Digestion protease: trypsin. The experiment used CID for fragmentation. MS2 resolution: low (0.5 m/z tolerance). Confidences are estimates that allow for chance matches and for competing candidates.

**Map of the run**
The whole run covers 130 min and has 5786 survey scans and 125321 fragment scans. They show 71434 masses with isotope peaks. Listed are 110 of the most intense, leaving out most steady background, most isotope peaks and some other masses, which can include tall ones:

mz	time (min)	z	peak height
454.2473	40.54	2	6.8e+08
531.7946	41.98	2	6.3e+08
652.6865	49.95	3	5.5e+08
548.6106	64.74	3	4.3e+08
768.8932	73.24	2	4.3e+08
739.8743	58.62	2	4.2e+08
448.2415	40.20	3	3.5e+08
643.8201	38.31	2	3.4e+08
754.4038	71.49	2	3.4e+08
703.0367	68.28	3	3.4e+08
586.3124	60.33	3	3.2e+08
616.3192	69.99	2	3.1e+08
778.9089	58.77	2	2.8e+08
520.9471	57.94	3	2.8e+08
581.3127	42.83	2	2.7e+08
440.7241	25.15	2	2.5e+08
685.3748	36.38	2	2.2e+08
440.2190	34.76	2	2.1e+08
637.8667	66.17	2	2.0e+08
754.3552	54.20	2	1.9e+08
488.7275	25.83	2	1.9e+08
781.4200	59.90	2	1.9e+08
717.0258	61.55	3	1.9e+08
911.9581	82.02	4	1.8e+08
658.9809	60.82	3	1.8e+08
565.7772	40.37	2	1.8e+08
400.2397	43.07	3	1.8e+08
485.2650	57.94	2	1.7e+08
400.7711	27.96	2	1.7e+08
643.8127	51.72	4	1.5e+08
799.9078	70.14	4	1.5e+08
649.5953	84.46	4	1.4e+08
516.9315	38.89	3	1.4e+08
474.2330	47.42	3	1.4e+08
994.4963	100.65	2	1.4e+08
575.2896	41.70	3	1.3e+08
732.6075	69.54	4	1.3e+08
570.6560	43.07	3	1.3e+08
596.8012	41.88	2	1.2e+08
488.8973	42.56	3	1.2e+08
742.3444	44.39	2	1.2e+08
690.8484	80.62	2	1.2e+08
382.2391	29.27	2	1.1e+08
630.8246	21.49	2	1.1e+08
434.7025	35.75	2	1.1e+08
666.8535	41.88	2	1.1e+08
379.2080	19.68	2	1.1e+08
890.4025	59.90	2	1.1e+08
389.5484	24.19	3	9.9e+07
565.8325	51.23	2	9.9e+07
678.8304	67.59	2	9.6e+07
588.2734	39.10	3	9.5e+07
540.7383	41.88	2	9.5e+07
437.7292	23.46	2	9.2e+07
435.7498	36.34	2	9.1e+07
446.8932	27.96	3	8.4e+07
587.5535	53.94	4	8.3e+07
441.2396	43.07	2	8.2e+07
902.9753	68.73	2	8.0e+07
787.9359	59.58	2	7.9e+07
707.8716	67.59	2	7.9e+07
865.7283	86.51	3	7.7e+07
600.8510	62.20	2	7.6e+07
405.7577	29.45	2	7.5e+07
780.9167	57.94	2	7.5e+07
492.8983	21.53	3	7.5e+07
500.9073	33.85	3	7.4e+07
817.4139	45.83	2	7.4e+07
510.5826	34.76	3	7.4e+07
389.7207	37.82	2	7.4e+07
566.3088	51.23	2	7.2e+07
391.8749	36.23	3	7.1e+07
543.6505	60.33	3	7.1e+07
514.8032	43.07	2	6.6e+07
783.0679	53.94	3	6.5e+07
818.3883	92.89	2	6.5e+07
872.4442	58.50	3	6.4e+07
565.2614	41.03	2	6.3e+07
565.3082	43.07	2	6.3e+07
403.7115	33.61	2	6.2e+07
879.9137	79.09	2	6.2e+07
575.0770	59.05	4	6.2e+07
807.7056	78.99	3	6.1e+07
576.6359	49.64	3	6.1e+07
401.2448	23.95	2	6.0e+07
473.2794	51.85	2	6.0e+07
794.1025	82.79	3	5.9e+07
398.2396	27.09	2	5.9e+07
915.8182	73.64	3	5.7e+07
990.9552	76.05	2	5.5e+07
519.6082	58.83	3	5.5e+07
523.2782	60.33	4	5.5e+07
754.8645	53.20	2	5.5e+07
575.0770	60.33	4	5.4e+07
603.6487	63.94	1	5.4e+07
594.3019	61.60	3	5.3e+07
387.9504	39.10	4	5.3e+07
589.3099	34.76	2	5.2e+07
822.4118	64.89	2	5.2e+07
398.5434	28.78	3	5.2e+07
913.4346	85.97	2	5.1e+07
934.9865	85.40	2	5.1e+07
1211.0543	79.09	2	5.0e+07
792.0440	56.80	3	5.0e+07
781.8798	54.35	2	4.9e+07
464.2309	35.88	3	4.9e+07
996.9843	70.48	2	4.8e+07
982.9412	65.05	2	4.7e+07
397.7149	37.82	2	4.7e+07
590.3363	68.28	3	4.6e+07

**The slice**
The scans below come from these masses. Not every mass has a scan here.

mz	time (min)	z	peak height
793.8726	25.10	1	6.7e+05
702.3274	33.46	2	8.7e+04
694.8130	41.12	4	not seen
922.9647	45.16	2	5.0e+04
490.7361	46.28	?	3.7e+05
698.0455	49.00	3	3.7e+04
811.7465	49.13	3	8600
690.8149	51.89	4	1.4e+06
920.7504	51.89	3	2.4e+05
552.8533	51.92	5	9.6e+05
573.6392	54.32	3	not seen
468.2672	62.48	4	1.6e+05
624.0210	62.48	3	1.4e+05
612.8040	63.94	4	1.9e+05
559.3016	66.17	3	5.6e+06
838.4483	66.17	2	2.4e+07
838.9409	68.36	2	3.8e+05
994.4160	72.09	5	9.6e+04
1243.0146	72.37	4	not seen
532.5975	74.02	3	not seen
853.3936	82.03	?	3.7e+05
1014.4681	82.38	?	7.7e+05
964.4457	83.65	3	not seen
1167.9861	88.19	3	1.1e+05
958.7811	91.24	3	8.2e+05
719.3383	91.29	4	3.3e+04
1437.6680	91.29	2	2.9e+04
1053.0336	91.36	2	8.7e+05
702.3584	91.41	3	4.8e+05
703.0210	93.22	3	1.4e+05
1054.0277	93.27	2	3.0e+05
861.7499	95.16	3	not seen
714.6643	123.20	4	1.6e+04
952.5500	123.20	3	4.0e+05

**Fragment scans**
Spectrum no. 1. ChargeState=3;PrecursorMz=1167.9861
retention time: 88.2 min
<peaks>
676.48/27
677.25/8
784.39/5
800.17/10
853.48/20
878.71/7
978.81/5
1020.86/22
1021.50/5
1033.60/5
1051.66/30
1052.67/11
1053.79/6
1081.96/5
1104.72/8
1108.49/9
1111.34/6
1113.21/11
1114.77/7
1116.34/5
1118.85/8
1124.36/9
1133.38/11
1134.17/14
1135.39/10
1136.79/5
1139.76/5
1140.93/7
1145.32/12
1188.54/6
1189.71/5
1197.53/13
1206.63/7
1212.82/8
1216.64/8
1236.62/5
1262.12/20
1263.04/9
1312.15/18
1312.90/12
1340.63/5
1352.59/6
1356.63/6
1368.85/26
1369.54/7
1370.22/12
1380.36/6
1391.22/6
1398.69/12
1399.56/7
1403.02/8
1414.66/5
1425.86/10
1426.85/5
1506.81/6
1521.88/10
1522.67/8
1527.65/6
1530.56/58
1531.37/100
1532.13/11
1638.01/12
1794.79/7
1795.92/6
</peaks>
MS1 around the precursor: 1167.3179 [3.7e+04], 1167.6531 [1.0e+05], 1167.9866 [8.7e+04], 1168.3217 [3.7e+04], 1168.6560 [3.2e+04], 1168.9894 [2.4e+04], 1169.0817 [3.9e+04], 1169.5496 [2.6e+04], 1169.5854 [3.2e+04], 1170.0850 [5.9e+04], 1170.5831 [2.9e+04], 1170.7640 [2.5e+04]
Peptide call: LLDVPILLTEQ(deam)YPEGLGPTVPELGAQGIRPVSK picked at isotope +1 (confidence 0.80)
Fragment assignments: y13²⁺ at 676.48, y17²⁺ at 853.48, y21²⁺ at 1051.66, y22²⁺ at 1133.38, y23²⁺ at 1197.53, y24²⁺ at 1262.12, y25²⁺ at 1312.90, y26²⁺ at 1369.54, y27²⁺ at 1425.86, y29²⁺ at 1530.56, y31²⁺ at 1638.01, b9 at 978.81, y29-H2O²⁺ at 1521.88, b21²⁺ or y22-H2O²⁺ at 1124.36

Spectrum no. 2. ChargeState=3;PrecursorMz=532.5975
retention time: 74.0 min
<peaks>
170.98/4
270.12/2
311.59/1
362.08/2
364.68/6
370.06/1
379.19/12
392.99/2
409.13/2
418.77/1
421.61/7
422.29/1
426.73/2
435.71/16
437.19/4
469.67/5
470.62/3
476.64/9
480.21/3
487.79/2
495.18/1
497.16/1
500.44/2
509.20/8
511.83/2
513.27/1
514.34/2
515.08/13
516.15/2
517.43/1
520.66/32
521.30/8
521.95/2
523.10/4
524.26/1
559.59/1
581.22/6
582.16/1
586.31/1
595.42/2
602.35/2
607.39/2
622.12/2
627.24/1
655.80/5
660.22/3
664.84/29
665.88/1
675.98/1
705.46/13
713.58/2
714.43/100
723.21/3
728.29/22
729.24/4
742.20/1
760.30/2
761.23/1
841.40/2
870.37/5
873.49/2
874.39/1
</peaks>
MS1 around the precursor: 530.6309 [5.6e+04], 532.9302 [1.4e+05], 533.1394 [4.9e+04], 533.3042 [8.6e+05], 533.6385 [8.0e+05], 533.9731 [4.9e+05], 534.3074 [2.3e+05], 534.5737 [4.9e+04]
Peptide call: QFLEELLTTQCDR (confidence 0.75)
Fragment assignments: y4 at 521.30, y6 at 723.21, b7²⁺ at 437.19, b8²⁺ at 487.79

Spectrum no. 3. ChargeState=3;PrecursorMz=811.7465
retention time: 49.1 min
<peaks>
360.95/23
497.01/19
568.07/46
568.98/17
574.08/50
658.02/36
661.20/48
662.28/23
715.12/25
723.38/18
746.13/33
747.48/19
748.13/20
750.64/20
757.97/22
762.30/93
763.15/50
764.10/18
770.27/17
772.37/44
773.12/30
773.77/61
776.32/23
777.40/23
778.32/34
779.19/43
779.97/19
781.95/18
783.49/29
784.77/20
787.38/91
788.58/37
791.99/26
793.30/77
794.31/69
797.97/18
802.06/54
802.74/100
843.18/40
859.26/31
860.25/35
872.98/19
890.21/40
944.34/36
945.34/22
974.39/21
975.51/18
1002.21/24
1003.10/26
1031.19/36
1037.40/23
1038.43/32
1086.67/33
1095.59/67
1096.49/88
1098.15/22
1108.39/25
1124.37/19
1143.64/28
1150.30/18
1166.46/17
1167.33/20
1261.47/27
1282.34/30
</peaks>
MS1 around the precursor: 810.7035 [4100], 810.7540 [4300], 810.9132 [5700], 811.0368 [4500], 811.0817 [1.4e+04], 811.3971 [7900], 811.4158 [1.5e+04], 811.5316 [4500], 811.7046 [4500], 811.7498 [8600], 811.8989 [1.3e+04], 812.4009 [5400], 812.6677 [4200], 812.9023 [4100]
Peptide call: INM(ox)NGINNSSGM(ox)VDARSIPVLAK (confidence 0.60)
Fragment assignments: y15²⁺ at 773.77, y18²⁺ at 944.34, b9 at 974.39, b15²⁺ at 776.32

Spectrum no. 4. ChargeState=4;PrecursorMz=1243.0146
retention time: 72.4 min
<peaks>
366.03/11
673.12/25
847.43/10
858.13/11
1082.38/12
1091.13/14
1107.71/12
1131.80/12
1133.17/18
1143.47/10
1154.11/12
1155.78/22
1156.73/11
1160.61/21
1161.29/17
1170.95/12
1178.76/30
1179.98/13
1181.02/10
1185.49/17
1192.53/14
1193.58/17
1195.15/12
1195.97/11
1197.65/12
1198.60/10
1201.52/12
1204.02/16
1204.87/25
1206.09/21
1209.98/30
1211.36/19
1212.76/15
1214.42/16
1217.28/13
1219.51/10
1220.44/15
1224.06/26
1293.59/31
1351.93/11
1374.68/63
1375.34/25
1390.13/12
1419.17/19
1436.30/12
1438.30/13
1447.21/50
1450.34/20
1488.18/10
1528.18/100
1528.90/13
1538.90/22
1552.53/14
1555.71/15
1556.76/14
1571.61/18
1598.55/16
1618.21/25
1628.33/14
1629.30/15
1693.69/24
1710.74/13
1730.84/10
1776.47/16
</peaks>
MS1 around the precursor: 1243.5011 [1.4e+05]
Peptide call: unidentified

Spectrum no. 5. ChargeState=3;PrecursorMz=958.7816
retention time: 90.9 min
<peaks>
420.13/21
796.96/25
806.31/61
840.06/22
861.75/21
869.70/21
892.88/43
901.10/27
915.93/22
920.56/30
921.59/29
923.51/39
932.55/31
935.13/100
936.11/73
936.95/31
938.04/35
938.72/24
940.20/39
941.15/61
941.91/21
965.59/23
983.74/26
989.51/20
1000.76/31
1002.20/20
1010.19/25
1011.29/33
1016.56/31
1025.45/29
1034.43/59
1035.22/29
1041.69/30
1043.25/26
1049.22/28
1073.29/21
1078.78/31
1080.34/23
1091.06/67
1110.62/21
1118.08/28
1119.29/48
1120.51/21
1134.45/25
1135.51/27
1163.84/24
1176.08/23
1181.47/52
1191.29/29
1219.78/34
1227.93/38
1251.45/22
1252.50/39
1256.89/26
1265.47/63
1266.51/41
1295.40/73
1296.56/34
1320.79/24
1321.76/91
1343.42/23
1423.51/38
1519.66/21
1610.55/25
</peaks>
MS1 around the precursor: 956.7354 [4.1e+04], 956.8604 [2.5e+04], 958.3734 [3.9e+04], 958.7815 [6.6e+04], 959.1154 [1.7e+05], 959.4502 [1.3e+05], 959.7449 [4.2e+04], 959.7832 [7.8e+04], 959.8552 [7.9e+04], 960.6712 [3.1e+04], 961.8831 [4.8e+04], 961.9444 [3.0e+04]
Peptide call: IMKPQDFEYIWQNFVEQEEGESK (confidence 0.99)
Fragment assignments: y4 at 420.13, y7 at 806.31, y8 at 935.13, y9 at 1034.43, y10 at 1181.47, y11 at 1295.40, y12 at 1423.51, y14²⁺ at 861.75, y20²⁺ at 1251.45, b8 at 989.51, b10 at 1265.47, b18²⁺ at 1163.84, b19²⁺ at 1227.93, b20²⁺ at 1256.89, b9-H2O at 1134.45, b9-NH3 at 1135.51, y8 iso1 at 936.11, b10 iso1 at 1266.51, y11 iso1 at 1296.56

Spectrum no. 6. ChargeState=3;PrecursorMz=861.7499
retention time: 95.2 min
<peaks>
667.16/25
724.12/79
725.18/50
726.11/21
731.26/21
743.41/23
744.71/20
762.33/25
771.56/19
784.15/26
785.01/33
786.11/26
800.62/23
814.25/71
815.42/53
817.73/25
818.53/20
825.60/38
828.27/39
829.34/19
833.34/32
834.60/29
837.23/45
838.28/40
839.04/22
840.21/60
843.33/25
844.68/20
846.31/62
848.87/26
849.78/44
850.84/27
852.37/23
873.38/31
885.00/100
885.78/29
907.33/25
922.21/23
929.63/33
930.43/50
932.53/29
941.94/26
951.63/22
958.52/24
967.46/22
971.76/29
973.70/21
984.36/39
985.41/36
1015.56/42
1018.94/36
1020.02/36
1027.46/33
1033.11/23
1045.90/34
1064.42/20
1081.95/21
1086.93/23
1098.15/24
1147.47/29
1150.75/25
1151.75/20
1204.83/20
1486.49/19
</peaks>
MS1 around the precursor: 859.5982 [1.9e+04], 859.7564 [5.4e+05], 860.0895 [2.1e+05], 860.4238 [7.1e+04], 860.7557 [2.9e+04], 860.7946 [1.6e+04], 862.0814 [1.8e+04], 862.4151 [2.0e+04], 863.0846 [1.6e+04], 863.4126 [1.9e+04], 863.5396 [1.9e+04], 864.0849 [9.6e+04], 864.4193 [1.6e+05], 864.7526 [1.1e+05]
Peptide call: LFEYGGFPPEANYLFLGDYVDR picked at isotope +1 (confidence 0.40)
Fragment assignments: y6 at 724.12, y7 at 837.23, y8 at 984.36, y15²⁺ at 885.00, y18²⁺ at 1015.56, b7 at 814.25, b13²⁺ at 743.41, b15²⁺ at 873.38, b16²⁺ at 930.43, b20²⁺ at 1147.47, b21²⁺ at 1204.83, y5 or b6 at 667.16, y16²⁺ or b17²⁺ at 958.52

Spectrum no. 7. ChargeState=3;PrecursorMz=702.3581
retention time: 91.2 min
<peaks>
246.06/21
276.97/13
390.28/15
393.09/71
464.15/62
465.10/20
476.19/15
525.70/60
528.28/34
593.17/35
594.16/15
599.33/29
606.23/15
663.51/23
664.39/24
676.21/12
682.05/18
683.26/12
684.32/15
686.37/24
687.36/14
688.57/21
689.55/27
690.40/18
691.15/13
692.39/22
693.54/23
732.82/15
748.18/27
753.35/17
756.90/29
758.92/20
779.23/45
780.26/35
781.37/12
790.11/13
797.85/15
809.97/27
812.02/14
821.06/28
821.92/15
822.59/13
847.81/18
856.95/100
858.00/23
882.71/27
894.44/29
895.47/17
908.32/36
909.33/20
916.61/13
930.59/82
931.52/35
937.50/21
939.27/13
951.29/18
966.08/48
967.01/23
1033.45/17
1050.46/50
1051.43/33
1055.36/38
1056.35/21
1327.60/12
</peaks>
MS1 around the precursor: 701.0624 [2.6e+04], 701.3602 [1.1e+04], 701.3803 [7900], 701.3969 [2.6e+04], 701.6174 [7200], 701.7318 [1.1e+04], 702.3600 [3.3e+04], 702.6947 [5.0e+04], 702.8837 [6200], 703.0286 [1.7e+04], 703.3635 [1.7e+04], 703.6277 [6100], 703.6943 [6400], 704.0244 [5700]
Peptide call: QIVWNGPVGVFEWEAFAR (confidence 0.99)
Fragment assignments: y2 at 246.06, y3 at 393.09, y4 at 464.15, y5 at 593.17, y6 at 779.23, y6²⁺ at 390.28, y7 at 908.32, y8 at 1055.36, y8²⁺ at 528.28, y10²⁺ at 606.23, y13²⁺ at 732.82, y14²⁺ at 790.11, y15²⁺ at 882.71, b8 at 894.44, b9 at 951.29, b9²⁺ at 476.19, b10 at 1050.46, b10²⁺ at 525.70, b11²⁺ at 599.33, b13²⁺ at 756.90, b15²⁺ at 856.95, b16²⁺ at 930.59, b17²⁺ at 966.08, b10-NH3 at 1033.45, b15-H2O²⁺ at 847.81, y4 iso1 at 465.10, y5 iso1 at 594.16, b8 iso1 at 895.47, y7 iso1 at 909.33, b10 iso1 at 1051.43, y8 iso1 at 1056.35

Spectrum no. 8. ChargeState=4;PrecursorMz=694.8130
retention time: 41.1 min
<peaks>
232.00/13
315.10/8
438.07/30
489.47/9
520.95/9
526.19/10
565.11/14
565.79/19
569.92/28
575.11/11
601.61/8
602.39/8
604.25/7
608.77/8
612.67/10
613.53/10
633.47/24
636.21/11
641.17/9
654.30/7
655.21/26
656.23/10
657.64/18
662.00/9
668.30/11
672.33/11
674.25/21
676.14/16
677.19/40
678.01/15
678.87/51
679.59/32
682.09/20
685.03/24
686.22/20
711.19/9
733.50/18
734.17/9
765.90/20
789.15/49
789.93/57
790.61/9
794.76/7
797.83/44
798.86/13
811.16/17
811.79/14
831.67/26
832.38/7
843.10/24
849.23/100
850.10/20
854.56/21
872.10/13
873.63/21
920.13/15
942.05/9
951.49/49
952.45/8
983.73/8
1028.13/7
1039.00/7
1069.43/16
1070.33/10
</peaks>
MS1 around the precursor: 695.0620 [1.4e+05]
Peptide call: ASGEHVTEEEIESLM(ox)KDGDKNNDGR (confidence 0.99)
Fragment assignments: y2 at 232.00, y5 at 575.11, y11²⁺ at 633.47, y13²⁺ at 733.50, y13³⁺ at 489.47, y14²⁺ at 797.83, y17²⁺ at 983.73, y20³⁺ at 765.90, y23³⁺ at 873.63, b10 at 1069.43, b17²⁺ at 951.49, b23³⁺ at 849.23, y18-H2O²⁺ at 1039.00, a7 at 654.30, y15²⁺ or y22³⁺ at 854.56, b10 iso1 at 1070.33

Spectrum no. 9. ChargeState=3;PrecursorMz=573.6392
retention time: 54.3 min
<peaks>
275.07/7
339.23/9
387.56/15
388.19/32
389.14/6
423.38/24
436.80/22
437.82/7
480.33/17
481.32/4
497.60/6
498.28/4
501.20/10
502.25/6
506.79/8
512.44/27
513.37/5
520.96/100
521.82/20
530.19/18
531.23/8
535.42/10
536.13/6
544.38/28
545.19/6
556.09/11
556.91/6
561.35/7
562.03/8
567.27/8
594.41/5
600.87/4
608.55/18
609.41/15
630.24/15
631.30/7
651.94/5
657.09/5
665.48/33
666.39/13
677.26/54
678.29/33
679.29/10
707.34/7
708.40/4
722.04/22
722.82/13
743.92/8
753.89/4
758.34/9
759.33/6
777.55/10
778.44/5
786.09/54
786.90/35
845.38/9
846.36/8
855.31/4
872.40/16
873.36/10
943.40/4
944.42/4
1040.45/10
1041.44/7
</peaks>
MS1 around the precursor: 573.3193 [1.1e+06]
Peptide call: RIPYFPAN(deam)Q(deam)EILQK (confidence 0.80); alternatively RIPYFPAN(deam)QEILQK picked at isotope +1 (confidence 0.10)
Fragment assignments for the leading candidate: y2 at 275.07, y3 at 388.19, y4 at 501.20, y5 at 630.24, b4 at 530.19, b5 at 677.26, b6²⁺ at 387.56, b7 at 845.38, b7²⁺ at 423.38, b8-NH3 at 943.40, b5²⁺ or a3 at 339.23, y3 iso1 at 389.14, b4 iso1 at 531.23, y5 iso1 at 631.30

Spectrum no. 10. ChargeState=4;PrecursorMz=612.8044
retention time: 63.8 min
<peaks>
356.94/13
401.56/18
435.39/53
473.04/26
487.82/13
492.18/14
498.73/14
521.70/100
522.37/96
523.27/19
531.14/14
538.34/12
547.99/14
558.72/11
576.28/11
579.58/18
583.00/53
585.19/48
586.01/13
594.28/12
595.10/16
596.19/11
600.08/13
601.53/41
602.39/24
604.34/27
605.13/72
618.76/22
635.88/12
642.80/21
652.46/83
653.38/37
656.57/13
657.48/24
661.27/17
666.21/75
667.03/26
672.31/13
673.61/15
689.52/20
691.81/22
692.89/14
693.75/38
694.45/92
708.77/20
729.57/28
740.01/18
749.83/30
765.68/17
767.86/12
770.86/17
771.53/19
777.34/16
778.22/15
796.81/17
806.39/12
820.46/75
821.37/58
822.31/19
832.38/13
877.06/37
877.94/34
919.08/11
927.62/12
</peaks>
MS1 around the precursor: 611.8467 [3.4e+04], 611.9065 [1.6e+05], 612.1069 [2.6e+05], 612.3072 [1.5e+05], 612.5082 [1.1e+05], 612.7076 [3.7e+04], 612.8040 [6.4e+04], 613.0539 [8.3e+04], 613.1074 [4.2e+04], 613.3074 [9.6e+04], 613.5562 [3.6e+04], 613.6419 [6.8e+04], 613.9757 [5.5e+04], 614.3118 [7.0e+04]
Peptide call: unidentified

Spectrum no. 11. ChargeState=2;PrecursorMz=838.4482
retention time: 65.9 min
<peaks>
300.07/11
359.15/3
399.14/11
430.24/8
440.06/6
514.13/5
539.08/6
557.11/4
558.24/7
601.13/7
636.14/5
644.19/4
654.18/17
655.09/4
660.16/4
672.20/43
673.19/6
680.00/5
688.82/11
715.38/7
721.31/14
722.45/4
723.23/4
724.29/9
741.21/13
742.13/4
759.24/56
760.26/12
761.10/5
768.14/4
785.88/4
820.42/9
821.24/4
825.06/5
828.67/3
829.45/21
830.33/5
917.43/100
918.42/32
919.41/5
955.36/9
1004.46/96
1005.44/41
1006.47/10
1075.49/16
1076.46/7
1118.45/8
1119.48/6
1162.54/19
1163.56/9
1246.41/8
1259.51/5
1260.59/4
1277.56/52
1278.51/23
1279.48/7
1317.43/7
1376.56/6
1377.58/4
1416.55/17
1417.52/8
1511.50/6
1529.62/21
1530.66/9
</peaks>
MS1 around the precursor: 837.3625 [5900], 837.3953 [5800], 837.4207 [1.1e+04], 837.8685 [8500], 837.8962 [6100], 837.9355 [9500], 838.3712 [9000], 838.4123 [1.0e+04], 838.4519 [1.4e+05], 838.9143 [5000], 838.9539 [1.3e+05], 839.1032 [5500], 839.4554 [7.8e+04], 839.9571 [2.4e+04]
Peptide call: DLAVDSASPVYQAVIK (confidence 0.99)
Fragment assignments: y3 at 359.15, y4 at 430.24, y5 at 558.24, y6 at 721.31, y7 at 820.42, y8 at 917.43, y9 at 1004.46, y10 at 1075.49, y11 at 1162.54, y12 at 1277.56, y13 at 1376.56, y13²⁺ at 688.82, y14²⁺ at 724.29, b3 at 300.07, b4 at 399.14, b5 at 514.13, b6 at 601.13, b7 at 672.20, b8 at 759.24, b10 at 955.36, b11 at 1118.45, b12 at 1246.41, b13 at 1317.43, b14 at 1416.55, b15 at 1529.62, y12-H2O at 1259.51, b7-H2O at 654.18, b8-H2O at 741.21, a7 at 644.19, p-H2O²⁺ at 829.45, b7-H2O iso1 at 655.09, b7 iso1 at 673.19, y6 iso1 at 722.45, b8-H2O iso1 at 742.13, b8 iso1 at 760.26, y7 iso1 at 821.24, y8 iso1 at 918.42, y9 iso1 at 1005.44, y10 iso1 at 1076.46, b11 iso1 at 1119.48, y11 iso1 at 1163.56, y12 iso1 at 1278.51, y13 iso1 at 1377.58, b14 iso1 at 1417.52, b15 iso1 at 1530.66

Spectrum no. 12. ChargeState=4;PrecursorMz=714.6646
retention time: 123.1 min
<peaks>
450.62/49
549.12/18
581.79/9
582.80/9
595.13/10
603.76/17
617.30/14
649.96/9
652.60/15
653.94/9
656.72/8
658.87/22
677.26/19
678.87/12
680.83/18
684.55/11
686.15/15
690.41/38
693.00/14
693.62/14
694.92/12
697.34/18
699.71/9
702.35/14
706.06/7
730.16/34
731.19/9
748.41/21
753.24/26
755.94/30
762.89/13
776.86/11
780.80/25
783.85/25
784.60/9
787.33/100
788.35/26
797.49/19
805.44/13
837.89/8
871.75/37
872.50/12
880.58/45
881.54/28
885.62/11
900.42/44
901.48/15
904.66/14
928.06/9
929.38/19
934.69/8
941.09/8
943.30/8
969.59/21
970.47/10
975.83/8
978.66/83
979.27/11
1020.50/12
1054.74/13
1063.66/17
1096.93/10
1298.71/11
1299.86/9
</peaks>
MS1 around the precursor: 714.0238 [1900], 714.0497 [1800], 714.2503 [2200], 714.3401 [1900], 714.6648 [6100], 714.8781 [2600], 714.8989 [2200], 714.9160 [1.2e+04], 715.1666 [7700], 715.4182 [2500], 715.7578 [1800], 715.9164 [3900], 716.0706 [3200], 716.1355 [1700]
Peptide call: ALDFTQWLMVLKISLPVIGLDELLK (confidence 0.90)
Fragment assignments: y5 at 617.30, y6 at 730.16, y7 at 787.33, y8 at 900.42, y8²⁺ at 450.62, y17²⁺ at 941.09, b13²⁺ at 780.80, b15²⁺ at 880.58, b17²⁺ at 978.66, b19²⁺ at 1063.66, b23²⁺ at 1298.71, b17-H2O²⁺ at 969.59, y6 iso1 at 731.19, y7 iso1 at 788.35, y8 iso1 at 901.48

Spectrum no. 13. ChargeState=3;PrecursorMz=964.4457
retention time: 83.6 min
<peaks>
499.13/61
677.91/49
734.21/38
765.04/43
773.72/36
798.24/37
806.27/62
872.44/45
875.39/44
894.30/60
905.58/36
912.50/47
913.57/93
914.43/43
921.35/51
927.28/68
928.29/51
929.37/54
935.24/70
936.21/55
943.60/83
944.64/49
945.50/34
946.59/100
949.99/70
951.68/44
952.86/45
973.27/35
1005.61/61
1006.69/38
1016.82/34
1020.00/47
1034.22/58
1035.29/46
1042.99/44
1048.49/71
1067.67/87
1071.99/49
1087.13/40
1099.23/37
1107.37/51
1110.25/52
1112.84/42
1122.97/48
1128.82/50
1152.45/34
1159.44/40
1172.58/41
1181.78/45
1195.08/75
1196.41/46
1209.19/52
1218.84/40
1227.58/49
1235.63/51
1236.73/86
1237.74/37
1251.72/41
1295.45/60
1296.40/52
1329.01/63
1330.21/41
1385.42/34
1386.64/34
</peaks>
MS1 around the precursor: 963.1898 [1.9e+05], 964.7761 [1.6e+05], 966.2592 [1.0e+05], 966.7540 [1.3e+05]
Peptide call: IM(ox)KPQDFEYIWQNFVEQEEGESK picked at isotope +1 (confidence 0.65)
Fragment assignments: y7 at 806.27, y8 at 935.24, y9 at 1034.22, y11 at 1295.45, y15²⁺ at 943.60, y20²⁺ at 1251.72, b11²⁺ at 734.21, b12²⁺ at 798.24, b16²⁺ at 1042.99, b21²⁺ at 1329.01, y9 iso1 at 1035.29, y11 iso1 at 1296.40

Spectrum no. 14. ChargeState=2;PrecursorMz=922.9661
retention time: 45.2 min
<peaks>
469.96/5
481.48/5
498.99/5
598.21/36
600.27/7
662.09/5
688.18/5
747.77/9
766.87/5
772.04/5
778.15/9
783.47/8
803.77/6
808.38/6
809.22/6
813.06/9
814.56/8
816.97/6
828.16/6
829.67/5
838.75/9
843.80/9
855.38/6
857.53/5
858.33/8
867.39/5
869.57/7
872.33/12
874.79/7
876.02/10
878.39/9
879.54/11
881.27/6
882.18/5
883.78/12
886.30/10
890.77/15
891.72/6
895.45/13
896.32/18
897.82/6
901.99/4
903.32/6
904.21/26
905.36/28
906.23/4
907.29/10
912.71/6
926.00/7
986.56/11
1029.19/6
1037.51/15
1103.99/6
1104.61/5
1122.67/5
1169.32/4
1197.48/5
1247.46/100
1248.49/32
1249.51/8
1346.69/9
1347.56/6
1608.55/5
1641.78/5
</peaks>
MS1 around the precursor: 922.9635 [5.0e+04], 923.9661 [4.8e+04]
Peptide call: VDKGVVPLAGTDGETTTQG (confidence 0.80)
Fragment assignments: y13 at 1247.46, y14 at 1346.69, b6 at 598.21, b9 at 879.54, b17 at 1641.78, b11 or y11 at 1037.51, y13 iso1 at 1248.49, y14 iso1 at 1347.56

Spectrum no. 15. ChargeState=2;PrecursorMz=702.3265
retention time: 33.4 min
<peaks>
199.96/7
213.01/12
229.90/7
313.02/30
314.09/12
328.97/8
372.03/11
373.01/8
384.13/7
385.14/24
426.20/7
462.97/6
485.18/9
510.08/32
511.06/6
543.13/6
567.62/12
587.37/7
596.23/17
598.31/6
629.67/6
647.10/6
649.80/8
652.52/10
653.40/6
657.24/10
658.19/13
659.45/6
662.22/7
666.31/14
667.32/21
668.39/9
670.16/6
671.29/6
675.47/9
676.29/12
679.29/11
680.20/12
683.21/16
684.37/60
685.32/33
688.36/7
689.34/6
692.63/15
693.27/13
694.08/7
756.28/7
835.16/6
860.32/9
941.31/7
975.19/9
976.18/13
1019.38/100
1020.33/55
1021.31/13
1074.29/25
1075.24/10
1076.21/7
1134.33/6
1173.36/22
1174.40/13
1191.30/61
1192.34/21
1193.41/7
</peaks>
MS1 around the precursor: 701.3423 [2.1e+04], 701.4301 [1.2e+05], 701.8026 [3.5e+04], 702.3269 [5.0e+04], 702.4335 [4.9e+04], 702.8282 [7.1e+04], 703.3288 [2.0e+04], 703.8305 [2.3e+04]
Peptide call: VLGN(deam)PSNEEMNAK (confidence 0.95)
Fragment assignments: y7 at 835.16, y9 at 1019.38, y9²⁺ at 510.08, y10 at 1134.33, y10²⁺ at 567.62, y11 at 1191.30, y11²⁺ at 596.23, b2 at 213.01, b4 at 385.14, b7 at 683.21, b9 at 941.31, y2-H2O at 199.96, y11-H2O at 1173.36, p-H2O²⁺ at 693.27, y9 iso1 at 1020.33, y11 iso1 at 1192.34

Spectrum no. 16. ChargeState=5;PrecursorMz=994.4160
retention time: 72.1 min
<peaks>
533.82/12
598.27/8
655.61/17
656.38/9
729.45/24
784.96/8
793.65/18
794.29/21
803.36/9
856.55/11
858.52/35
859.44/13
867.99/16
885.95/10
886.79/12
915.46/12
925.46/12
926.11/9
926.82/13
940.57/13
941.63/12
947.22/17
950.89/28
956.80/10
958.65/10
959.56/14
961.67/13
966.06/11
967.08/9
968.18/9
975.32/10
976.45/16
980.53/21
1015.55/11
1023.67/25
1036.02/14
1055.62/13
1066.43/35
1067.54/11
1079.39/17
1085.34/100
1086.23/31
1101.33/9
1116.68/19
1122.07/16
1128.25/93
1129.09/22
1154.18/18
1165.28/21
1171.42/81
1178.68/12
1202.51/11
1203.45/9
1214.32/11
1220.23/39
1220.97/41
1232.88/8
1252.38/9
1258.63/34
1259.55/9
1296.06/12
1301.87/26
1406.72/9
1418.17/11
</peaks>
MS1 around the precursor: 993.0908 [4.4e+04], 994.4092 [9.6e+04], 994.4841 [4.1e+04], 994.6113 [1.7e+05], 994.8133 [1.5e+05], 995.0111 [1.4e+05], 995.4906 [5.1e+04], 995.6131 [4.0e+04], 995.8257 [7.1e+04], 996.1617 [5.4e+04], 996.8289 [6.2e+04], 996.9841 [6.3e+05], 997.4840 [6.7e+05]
Peptide call: KQVHEEWEEDFEEGQEYYEREEGYDEGEEEWEEIYHER (confidence 0.90)
Fragment assignments: y7 at 975.32, y13²⁺ at 867.99, y23³⁺ at 1023.67, y25³⁺ at 1085.34, y26³⁺ at 1128.25, y27³⁺ at 1171.42, y28³⁺ at 1220.23, y29³⁺ at 1258.63, b8²⁺ at 533.82, b9²⁺ at 598.27, b11²⁺ at 729.45, b13²⁺ at 858.52, b15²⁺ at 950.89, b16²⁺ at 1015.55, b8 or y24³⁺ at 1066.43

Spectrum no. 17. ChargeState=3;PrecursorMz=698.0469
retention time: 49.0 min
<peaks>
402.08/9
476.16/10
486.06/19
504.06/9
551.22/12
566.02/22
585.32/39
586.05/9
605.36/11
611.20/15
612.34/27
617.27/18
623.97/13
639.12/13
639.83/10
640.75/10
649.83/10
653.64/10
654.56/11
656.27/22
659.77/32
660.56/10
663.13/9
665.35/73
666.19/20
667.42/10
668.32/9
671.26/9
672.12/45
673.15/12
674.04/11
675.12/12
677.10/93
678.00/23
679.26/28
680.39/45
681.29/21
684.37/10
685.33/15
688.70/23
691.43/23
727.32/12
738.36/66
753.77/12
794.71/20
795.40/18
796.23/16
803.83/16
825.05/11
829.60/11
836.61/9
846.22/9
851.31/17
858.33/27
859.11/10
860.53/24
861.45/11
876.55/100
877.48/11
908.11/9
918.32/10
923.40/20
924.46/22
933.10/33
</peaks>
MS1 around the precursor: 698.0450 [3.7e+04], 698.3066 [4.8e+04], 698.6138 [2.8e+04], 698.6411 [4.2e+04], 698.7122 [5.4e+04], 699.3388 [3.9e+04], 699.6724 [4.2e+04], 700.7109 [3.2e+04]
Peptide call: KPEATTVPVPEVQETIPEK (confidence 0.85)
Fragment assignments: y10²⁺ at 585.32, b7 at 727.32, b9 at 923.40, b16²⁺ or y16-H2O²⁺ at 860.53

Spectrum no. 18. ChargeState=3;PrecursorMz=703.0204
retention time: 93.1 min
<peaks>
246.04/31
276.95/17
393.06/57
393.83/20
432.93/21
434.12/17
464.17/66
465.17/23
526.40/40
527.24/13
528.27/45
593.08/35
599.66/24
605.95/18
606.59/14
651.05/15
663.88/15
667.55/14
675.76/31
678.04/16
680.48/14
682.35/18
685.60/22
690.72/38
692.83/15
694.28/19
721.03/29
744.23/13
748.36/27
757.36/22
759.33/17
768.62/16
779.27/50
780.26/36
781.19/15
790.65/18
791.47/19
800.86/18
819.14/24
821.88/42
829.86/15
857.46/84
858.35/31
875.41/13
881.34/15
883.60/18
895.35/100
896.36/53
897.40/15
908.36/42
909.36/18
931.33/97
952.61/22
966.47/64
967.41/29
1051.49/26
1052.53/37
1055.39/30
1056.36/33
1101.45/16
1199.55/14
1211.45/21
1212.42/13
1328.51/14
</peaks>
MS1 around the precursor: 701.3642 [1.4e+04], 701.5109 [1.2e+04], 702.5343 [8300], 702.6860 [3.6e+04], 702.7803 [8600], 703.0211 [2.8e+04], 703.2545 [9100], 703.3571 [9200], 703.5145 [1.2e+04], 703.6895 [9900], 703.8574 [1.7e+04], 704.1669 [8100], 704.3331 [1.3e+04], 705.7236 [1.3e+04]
Peptide call: QIVWN(deam)GPVGVFEWEAFAR picked at isotope +1 (confidence 0.90)
Fragment assignments: y2 at 246.04, y3 at 393.06, y4 at 464.17, y5 at 593.08, y6 at 779.27, y7 at 908.36, y8 at 1055.39, y8²⁺ at 528.27, y10 at 1211.45, y10²⁺ at 606.59, y14²⁺ at 790.65, y15²⁺ at 883.60, b8 at 895.35, b10 at 1051.49, b10²⁺ at 526.40, b11²⁺ at 599.66, b13²⁺ at 757.36, b14²⁺ at 821.88, b15²⁺ at 857.46, b16²⁺ at 931.33, b17²⁺ at 966.47, b13-H2O²⁺ at 748.36, y4 iso1 at 465.17, b8 iso1 at 896.36, y7 iso1 at 909.36, y10 iso1 at 1212.42

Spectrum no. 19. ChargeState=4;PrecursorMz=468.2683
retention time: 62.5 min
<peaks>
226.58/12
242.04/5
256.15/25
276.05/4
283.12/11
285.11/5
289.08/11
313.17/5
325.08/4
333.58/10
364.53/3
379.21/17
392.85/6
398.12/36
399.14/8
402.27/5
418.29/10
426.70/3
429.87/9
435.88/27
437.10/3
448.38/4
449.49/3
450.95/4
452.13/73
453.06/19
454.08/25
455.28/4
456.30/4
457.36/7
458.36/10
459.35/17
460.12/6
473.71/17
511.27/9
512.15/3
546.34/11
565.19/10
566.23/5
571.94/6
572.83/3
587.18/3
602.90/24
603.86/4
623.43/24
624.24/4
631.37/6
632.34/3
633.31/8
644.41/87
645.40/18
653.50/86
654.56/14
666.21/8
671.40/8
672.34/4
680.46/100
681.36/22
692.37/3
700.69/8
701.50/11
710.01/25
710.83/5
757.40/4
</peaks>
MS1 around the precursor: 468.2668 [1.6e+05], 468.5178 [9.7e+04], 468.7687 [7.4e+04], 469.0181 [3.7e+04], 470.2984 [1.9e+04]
Peptide call: RQLLNCLHIITLYNR (confidence 0.99)
Fragment assignments: y2 at 289.08, y3 at 452.13, y3²⁺ at 226.58, y4 at 565.19, y4²⁺ at 283.12, y5 at 666.21, y5²⁺ at 333.58, y10²⁺ at 623.43, y11²⁺ at 680.46, y11³⁺ at 454.08, b2 at 285.11, b3 at 398.12, b4 at 511.27, b4²⁺ at 256.15, b9²⁺ at 546.34, b10²⁺ at 602.90, b11²⁺ at 653.50, b12²⁺ at 710.01, b12³⁺ at 473.71, b11-H2O²⁺ at 644.41, b3 iso1 at 399.14, y3 iso1 at 453.06, b4 iso1 at 512.15, y4 iso1 at 566.23

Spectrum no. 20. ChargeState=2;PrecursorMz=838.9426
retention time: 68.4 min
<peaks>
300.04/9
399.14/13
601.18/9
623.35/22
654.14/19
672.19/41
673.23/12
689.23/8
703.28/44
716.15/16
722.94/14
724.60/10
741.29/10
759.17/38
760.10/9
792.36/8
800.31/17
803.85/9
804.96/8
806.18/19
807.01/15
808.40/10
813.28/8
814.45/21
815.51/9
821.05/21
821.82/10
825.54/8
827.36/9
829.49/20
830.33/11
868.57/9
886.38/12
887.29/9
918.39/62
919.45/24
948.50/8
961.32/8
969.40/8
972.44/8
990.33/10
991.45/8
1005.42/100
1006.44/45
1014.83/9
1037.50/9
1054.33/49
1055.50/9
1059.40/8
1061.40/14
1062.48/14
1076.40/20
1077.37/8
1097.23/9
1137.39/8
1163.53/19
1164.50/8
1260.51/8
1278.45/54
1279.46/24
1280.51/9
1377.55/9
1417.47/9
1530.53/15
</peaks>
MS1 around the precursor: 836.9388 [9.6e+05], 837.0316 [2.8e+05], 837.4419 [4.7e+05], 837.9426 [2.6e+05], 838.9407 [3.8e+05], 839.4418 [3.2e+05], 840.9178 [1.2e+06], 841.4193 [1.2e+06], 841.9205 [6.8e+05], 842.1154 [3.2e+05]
Compared with scan 11, the neutral mass is about 0.99 Da heavier. Recurring here: scan 11's b3, b4, b6, b7, b8 and y13²⁺.
Peptide call: DLAVDSASPVYQ(deam)AVIK (confidence 0.90)
Fragment assignments: y8 at 918.39, y9 at 1005.42, y10 at 1076.40, y11 at 1163.53, y12 at 1278.45, y13 at 1377.55, y13²⁺ at 689.23, b3 at 300.04, b4 at 399.14, b6 at 601.18, b7 at 672.19, b8 at 759.17, b14 at 1417.47, b15 at 1530.53, y10-NH3 at 1059.40, y12-H2O at 1260.51, b7-H2O at 654.14, b7 iso1 at 673.23, b8 iso1 at 760.10, y8 iso1 at 919.45, y9 iso1 at 1006.44, y10 iso1 at 1077.37, y11 iso1 at 1164.50, y12 iso1 at 1279.46

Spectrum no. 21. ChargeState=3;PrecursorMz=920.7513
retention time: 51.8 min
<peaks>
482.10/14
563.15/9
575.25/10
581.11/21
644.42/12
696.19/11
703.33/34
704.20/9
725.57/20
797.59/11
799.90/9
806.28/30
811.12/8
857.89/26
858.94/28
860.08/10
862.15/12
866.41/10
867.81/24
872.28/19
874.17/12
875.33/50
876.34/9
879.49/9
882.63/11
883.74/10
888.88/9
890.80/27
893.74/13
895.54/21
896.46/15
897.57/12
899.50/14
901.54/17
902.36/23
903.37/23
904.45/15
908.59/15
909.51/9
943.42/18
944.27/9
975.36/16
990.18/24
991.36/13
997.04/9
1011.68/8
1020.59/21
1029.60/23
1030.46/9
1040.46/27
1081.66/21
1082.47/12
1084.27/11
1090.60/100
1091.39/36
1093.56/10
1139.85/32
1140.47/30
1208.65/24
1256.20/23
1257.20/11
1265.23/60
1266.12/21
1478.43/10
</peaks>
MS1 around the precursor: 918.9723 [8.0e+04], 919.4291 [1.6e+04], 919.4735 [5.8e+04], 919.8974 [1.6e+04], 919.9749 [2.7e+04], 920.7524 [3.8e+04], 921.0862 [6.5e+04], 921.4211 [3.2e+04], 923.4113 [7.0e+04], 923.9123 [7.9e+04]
Against scan 8, the neutral mass is about 15.99 Da lighter. The peaks in common include scan 8's y5. Shifted by that mass, divided by the ion's charge: scan 8's b17²⁺ to 943.42, y13²⁺ to 725.57, y17²⁺ to 975.36.
Peptide call: ASGEHVTEEEIESLMKDGDKNNDGR (confidence 0.90)
Fragment assignments: y5 at 575.25, y6 at 703.33, y8 at 875.33, y9 at 990.18, y13²⁺ at 725.57, y17²⁺ at 975.36, y19²⁺ at 1090.60, y20²⁺ at 1139.85, y21²⁺ at 1208.65, y21³⁺ at 806.28, b5 at 482.10, b6 at 581.11, b8 at 811.12, b17²⁺ at 943.42, b19²⁺ at 1029.60, b20²⁺ at 1093.56, b23²⁺ at 1265.23, b6-H2O at 563.15, b19-H2O²⁺ at 1020.59, b23-H2O²⁺ at 1256.20, y6 iso1 at 704.20, y8 iso1 at 876.34, y9 iso1 at 991.36

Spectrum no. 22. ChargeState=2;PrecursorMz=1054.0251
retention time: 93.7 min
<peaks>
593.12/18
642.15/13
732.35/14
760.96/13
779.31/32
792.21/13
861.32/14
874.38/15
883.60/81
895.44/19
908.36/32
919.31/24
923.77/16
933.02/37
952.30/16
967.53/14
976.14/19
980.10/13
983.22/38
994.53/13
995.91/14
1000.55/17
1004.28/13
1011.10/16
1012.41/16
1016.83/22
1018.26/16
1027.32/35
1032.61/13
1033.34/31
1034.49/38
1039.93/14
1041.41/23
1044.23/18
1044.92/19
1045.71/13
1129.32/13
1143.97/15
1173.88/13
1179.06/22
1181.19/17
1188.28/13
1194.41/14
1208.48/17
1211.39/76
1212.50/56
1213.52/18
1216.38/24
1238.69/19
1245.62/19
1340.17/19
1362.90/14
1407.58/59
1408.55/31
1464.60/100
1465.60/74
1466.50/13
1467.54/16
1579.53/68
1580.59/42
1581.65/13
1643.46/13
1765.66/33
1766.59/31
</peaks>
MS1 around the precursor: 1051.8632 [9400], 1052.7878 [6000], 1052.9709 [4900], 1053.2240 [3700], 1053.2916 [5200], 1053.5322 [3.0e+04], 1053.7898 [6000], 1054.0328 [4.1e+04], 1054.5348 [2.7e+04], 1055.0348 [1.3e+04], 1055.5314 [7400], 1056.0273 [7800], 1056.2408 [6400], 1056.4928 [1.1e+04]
Peptide call: QIVWN(deam)GPVGVFEWEAFAR picked at isotope +1 (confidence 0.90)
Fragment assignments: y5 at 593.12, y6 at 779.31, y7 at 908.36, y10 at 1211.39, y12 at 1407.58, y13 at 1464.60, y14 at 1579.53, y15 at 1765.66, y15²⁺ at 883.60, y16²⁺ at 933.02, b5 at 642.15, b8 at 895.44, b9 at 952.30, y10-NH3 at 1194.41, b10-H2O at 1033.34, p-H2O²⁺ at 1044.23, y10 iso1 at 1212.50, y12 iso1 at 1408.55, y13 iso1 at 1465.60, y14 iso1 at 1580.59, y15 iso1 at 1766.59

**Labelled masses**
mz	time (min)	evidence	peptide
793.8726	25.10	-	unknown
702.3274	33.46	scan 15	VLGN(deam)PSNEEMNAK
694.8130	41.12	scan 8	ASGEHVTEEEIESLM(ox)KDGDKNNDGR
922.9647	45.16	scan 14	VDKGVVPLAGTDGETTTQG (uncertain)
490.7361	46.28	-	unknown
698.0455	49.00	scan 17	KPEATTVPVPEVQETIPEK
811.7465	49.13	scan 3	INM(ox)NGINNSSGM(ox)VDARSIPVLAK (uncertain)
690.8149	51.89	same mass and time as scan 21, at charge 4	ASGEHVTEEEIESLMKDGDKNNDGR
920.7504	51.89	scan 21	ASGEHVTEEEIESLMKDGDKNNDGR
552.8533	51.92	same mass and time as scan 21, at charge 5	ASGEHVTEEEIESLMKDGDKNNDGR
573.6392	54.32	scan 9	RIPYFPAN(deam)Q(deam)EILQK (modification uncertain)
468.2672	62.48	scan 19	RQLLNCLHIITLYNR
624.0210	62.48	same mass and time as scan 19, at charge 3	RQLLNCLHIITLYNR
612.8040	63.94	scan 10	unknown
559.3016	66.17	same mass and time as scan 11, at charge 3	DLAVDSASPVYQAVIK
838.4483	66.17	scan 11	DLAVDSASPVYQAVIK
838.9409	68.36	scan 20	DLAVDSASPVYQ(deam)AVIK
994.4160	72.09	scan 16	KQVHEEWEEDFEEGQEYYEREEGYDEGEEEWEEIYHER
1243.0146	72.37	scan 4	unknown
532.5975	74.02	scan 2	QFLEELLTTQCDR (uncertain)
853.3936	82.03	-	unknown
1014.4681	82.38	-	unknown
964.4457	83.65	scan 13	IM(ox)KPQDFEYIWQNFVEQEEGESK picked at isotope +1 (uncertain)
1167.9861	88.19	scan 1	LLDVPILLTEQ(deam)YPEGLGPTVPELGAQGIRPVSK picked at isotope +1 (uncertain)
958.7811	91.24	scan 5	IMKPQDFEYIWQNFVEQEEGESK
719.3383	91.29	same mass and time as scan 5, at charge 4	IMKPQDFEYIWQNFVEQEEGESK
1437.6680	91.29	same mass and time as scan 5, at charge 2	IMKPQDFEYIWQNFVEQEEGESK
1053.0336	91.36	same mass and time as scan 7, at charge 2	QIVWNGPVGVFEWEAFAR
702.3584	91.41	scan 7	QIVWNGPVGVFEWEAFAR
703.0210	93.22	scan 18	QIVWN(deam)GPVGVFEWEAFAR picked at isotope +1
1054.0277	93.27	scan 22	QIVWN(deam)GPVGVFEWEAFAR picked at isotope +1
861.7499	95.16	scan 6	LFEYGGFPPEANYLFLGDYVDR picked at isotope +1 (only a guess)
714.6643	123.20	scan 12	ALDFTQWLMVLKISLPVIGLDELLK
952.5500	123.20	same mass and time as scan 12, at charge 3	ALDFTQWLMVLKISLPVIGLDELLK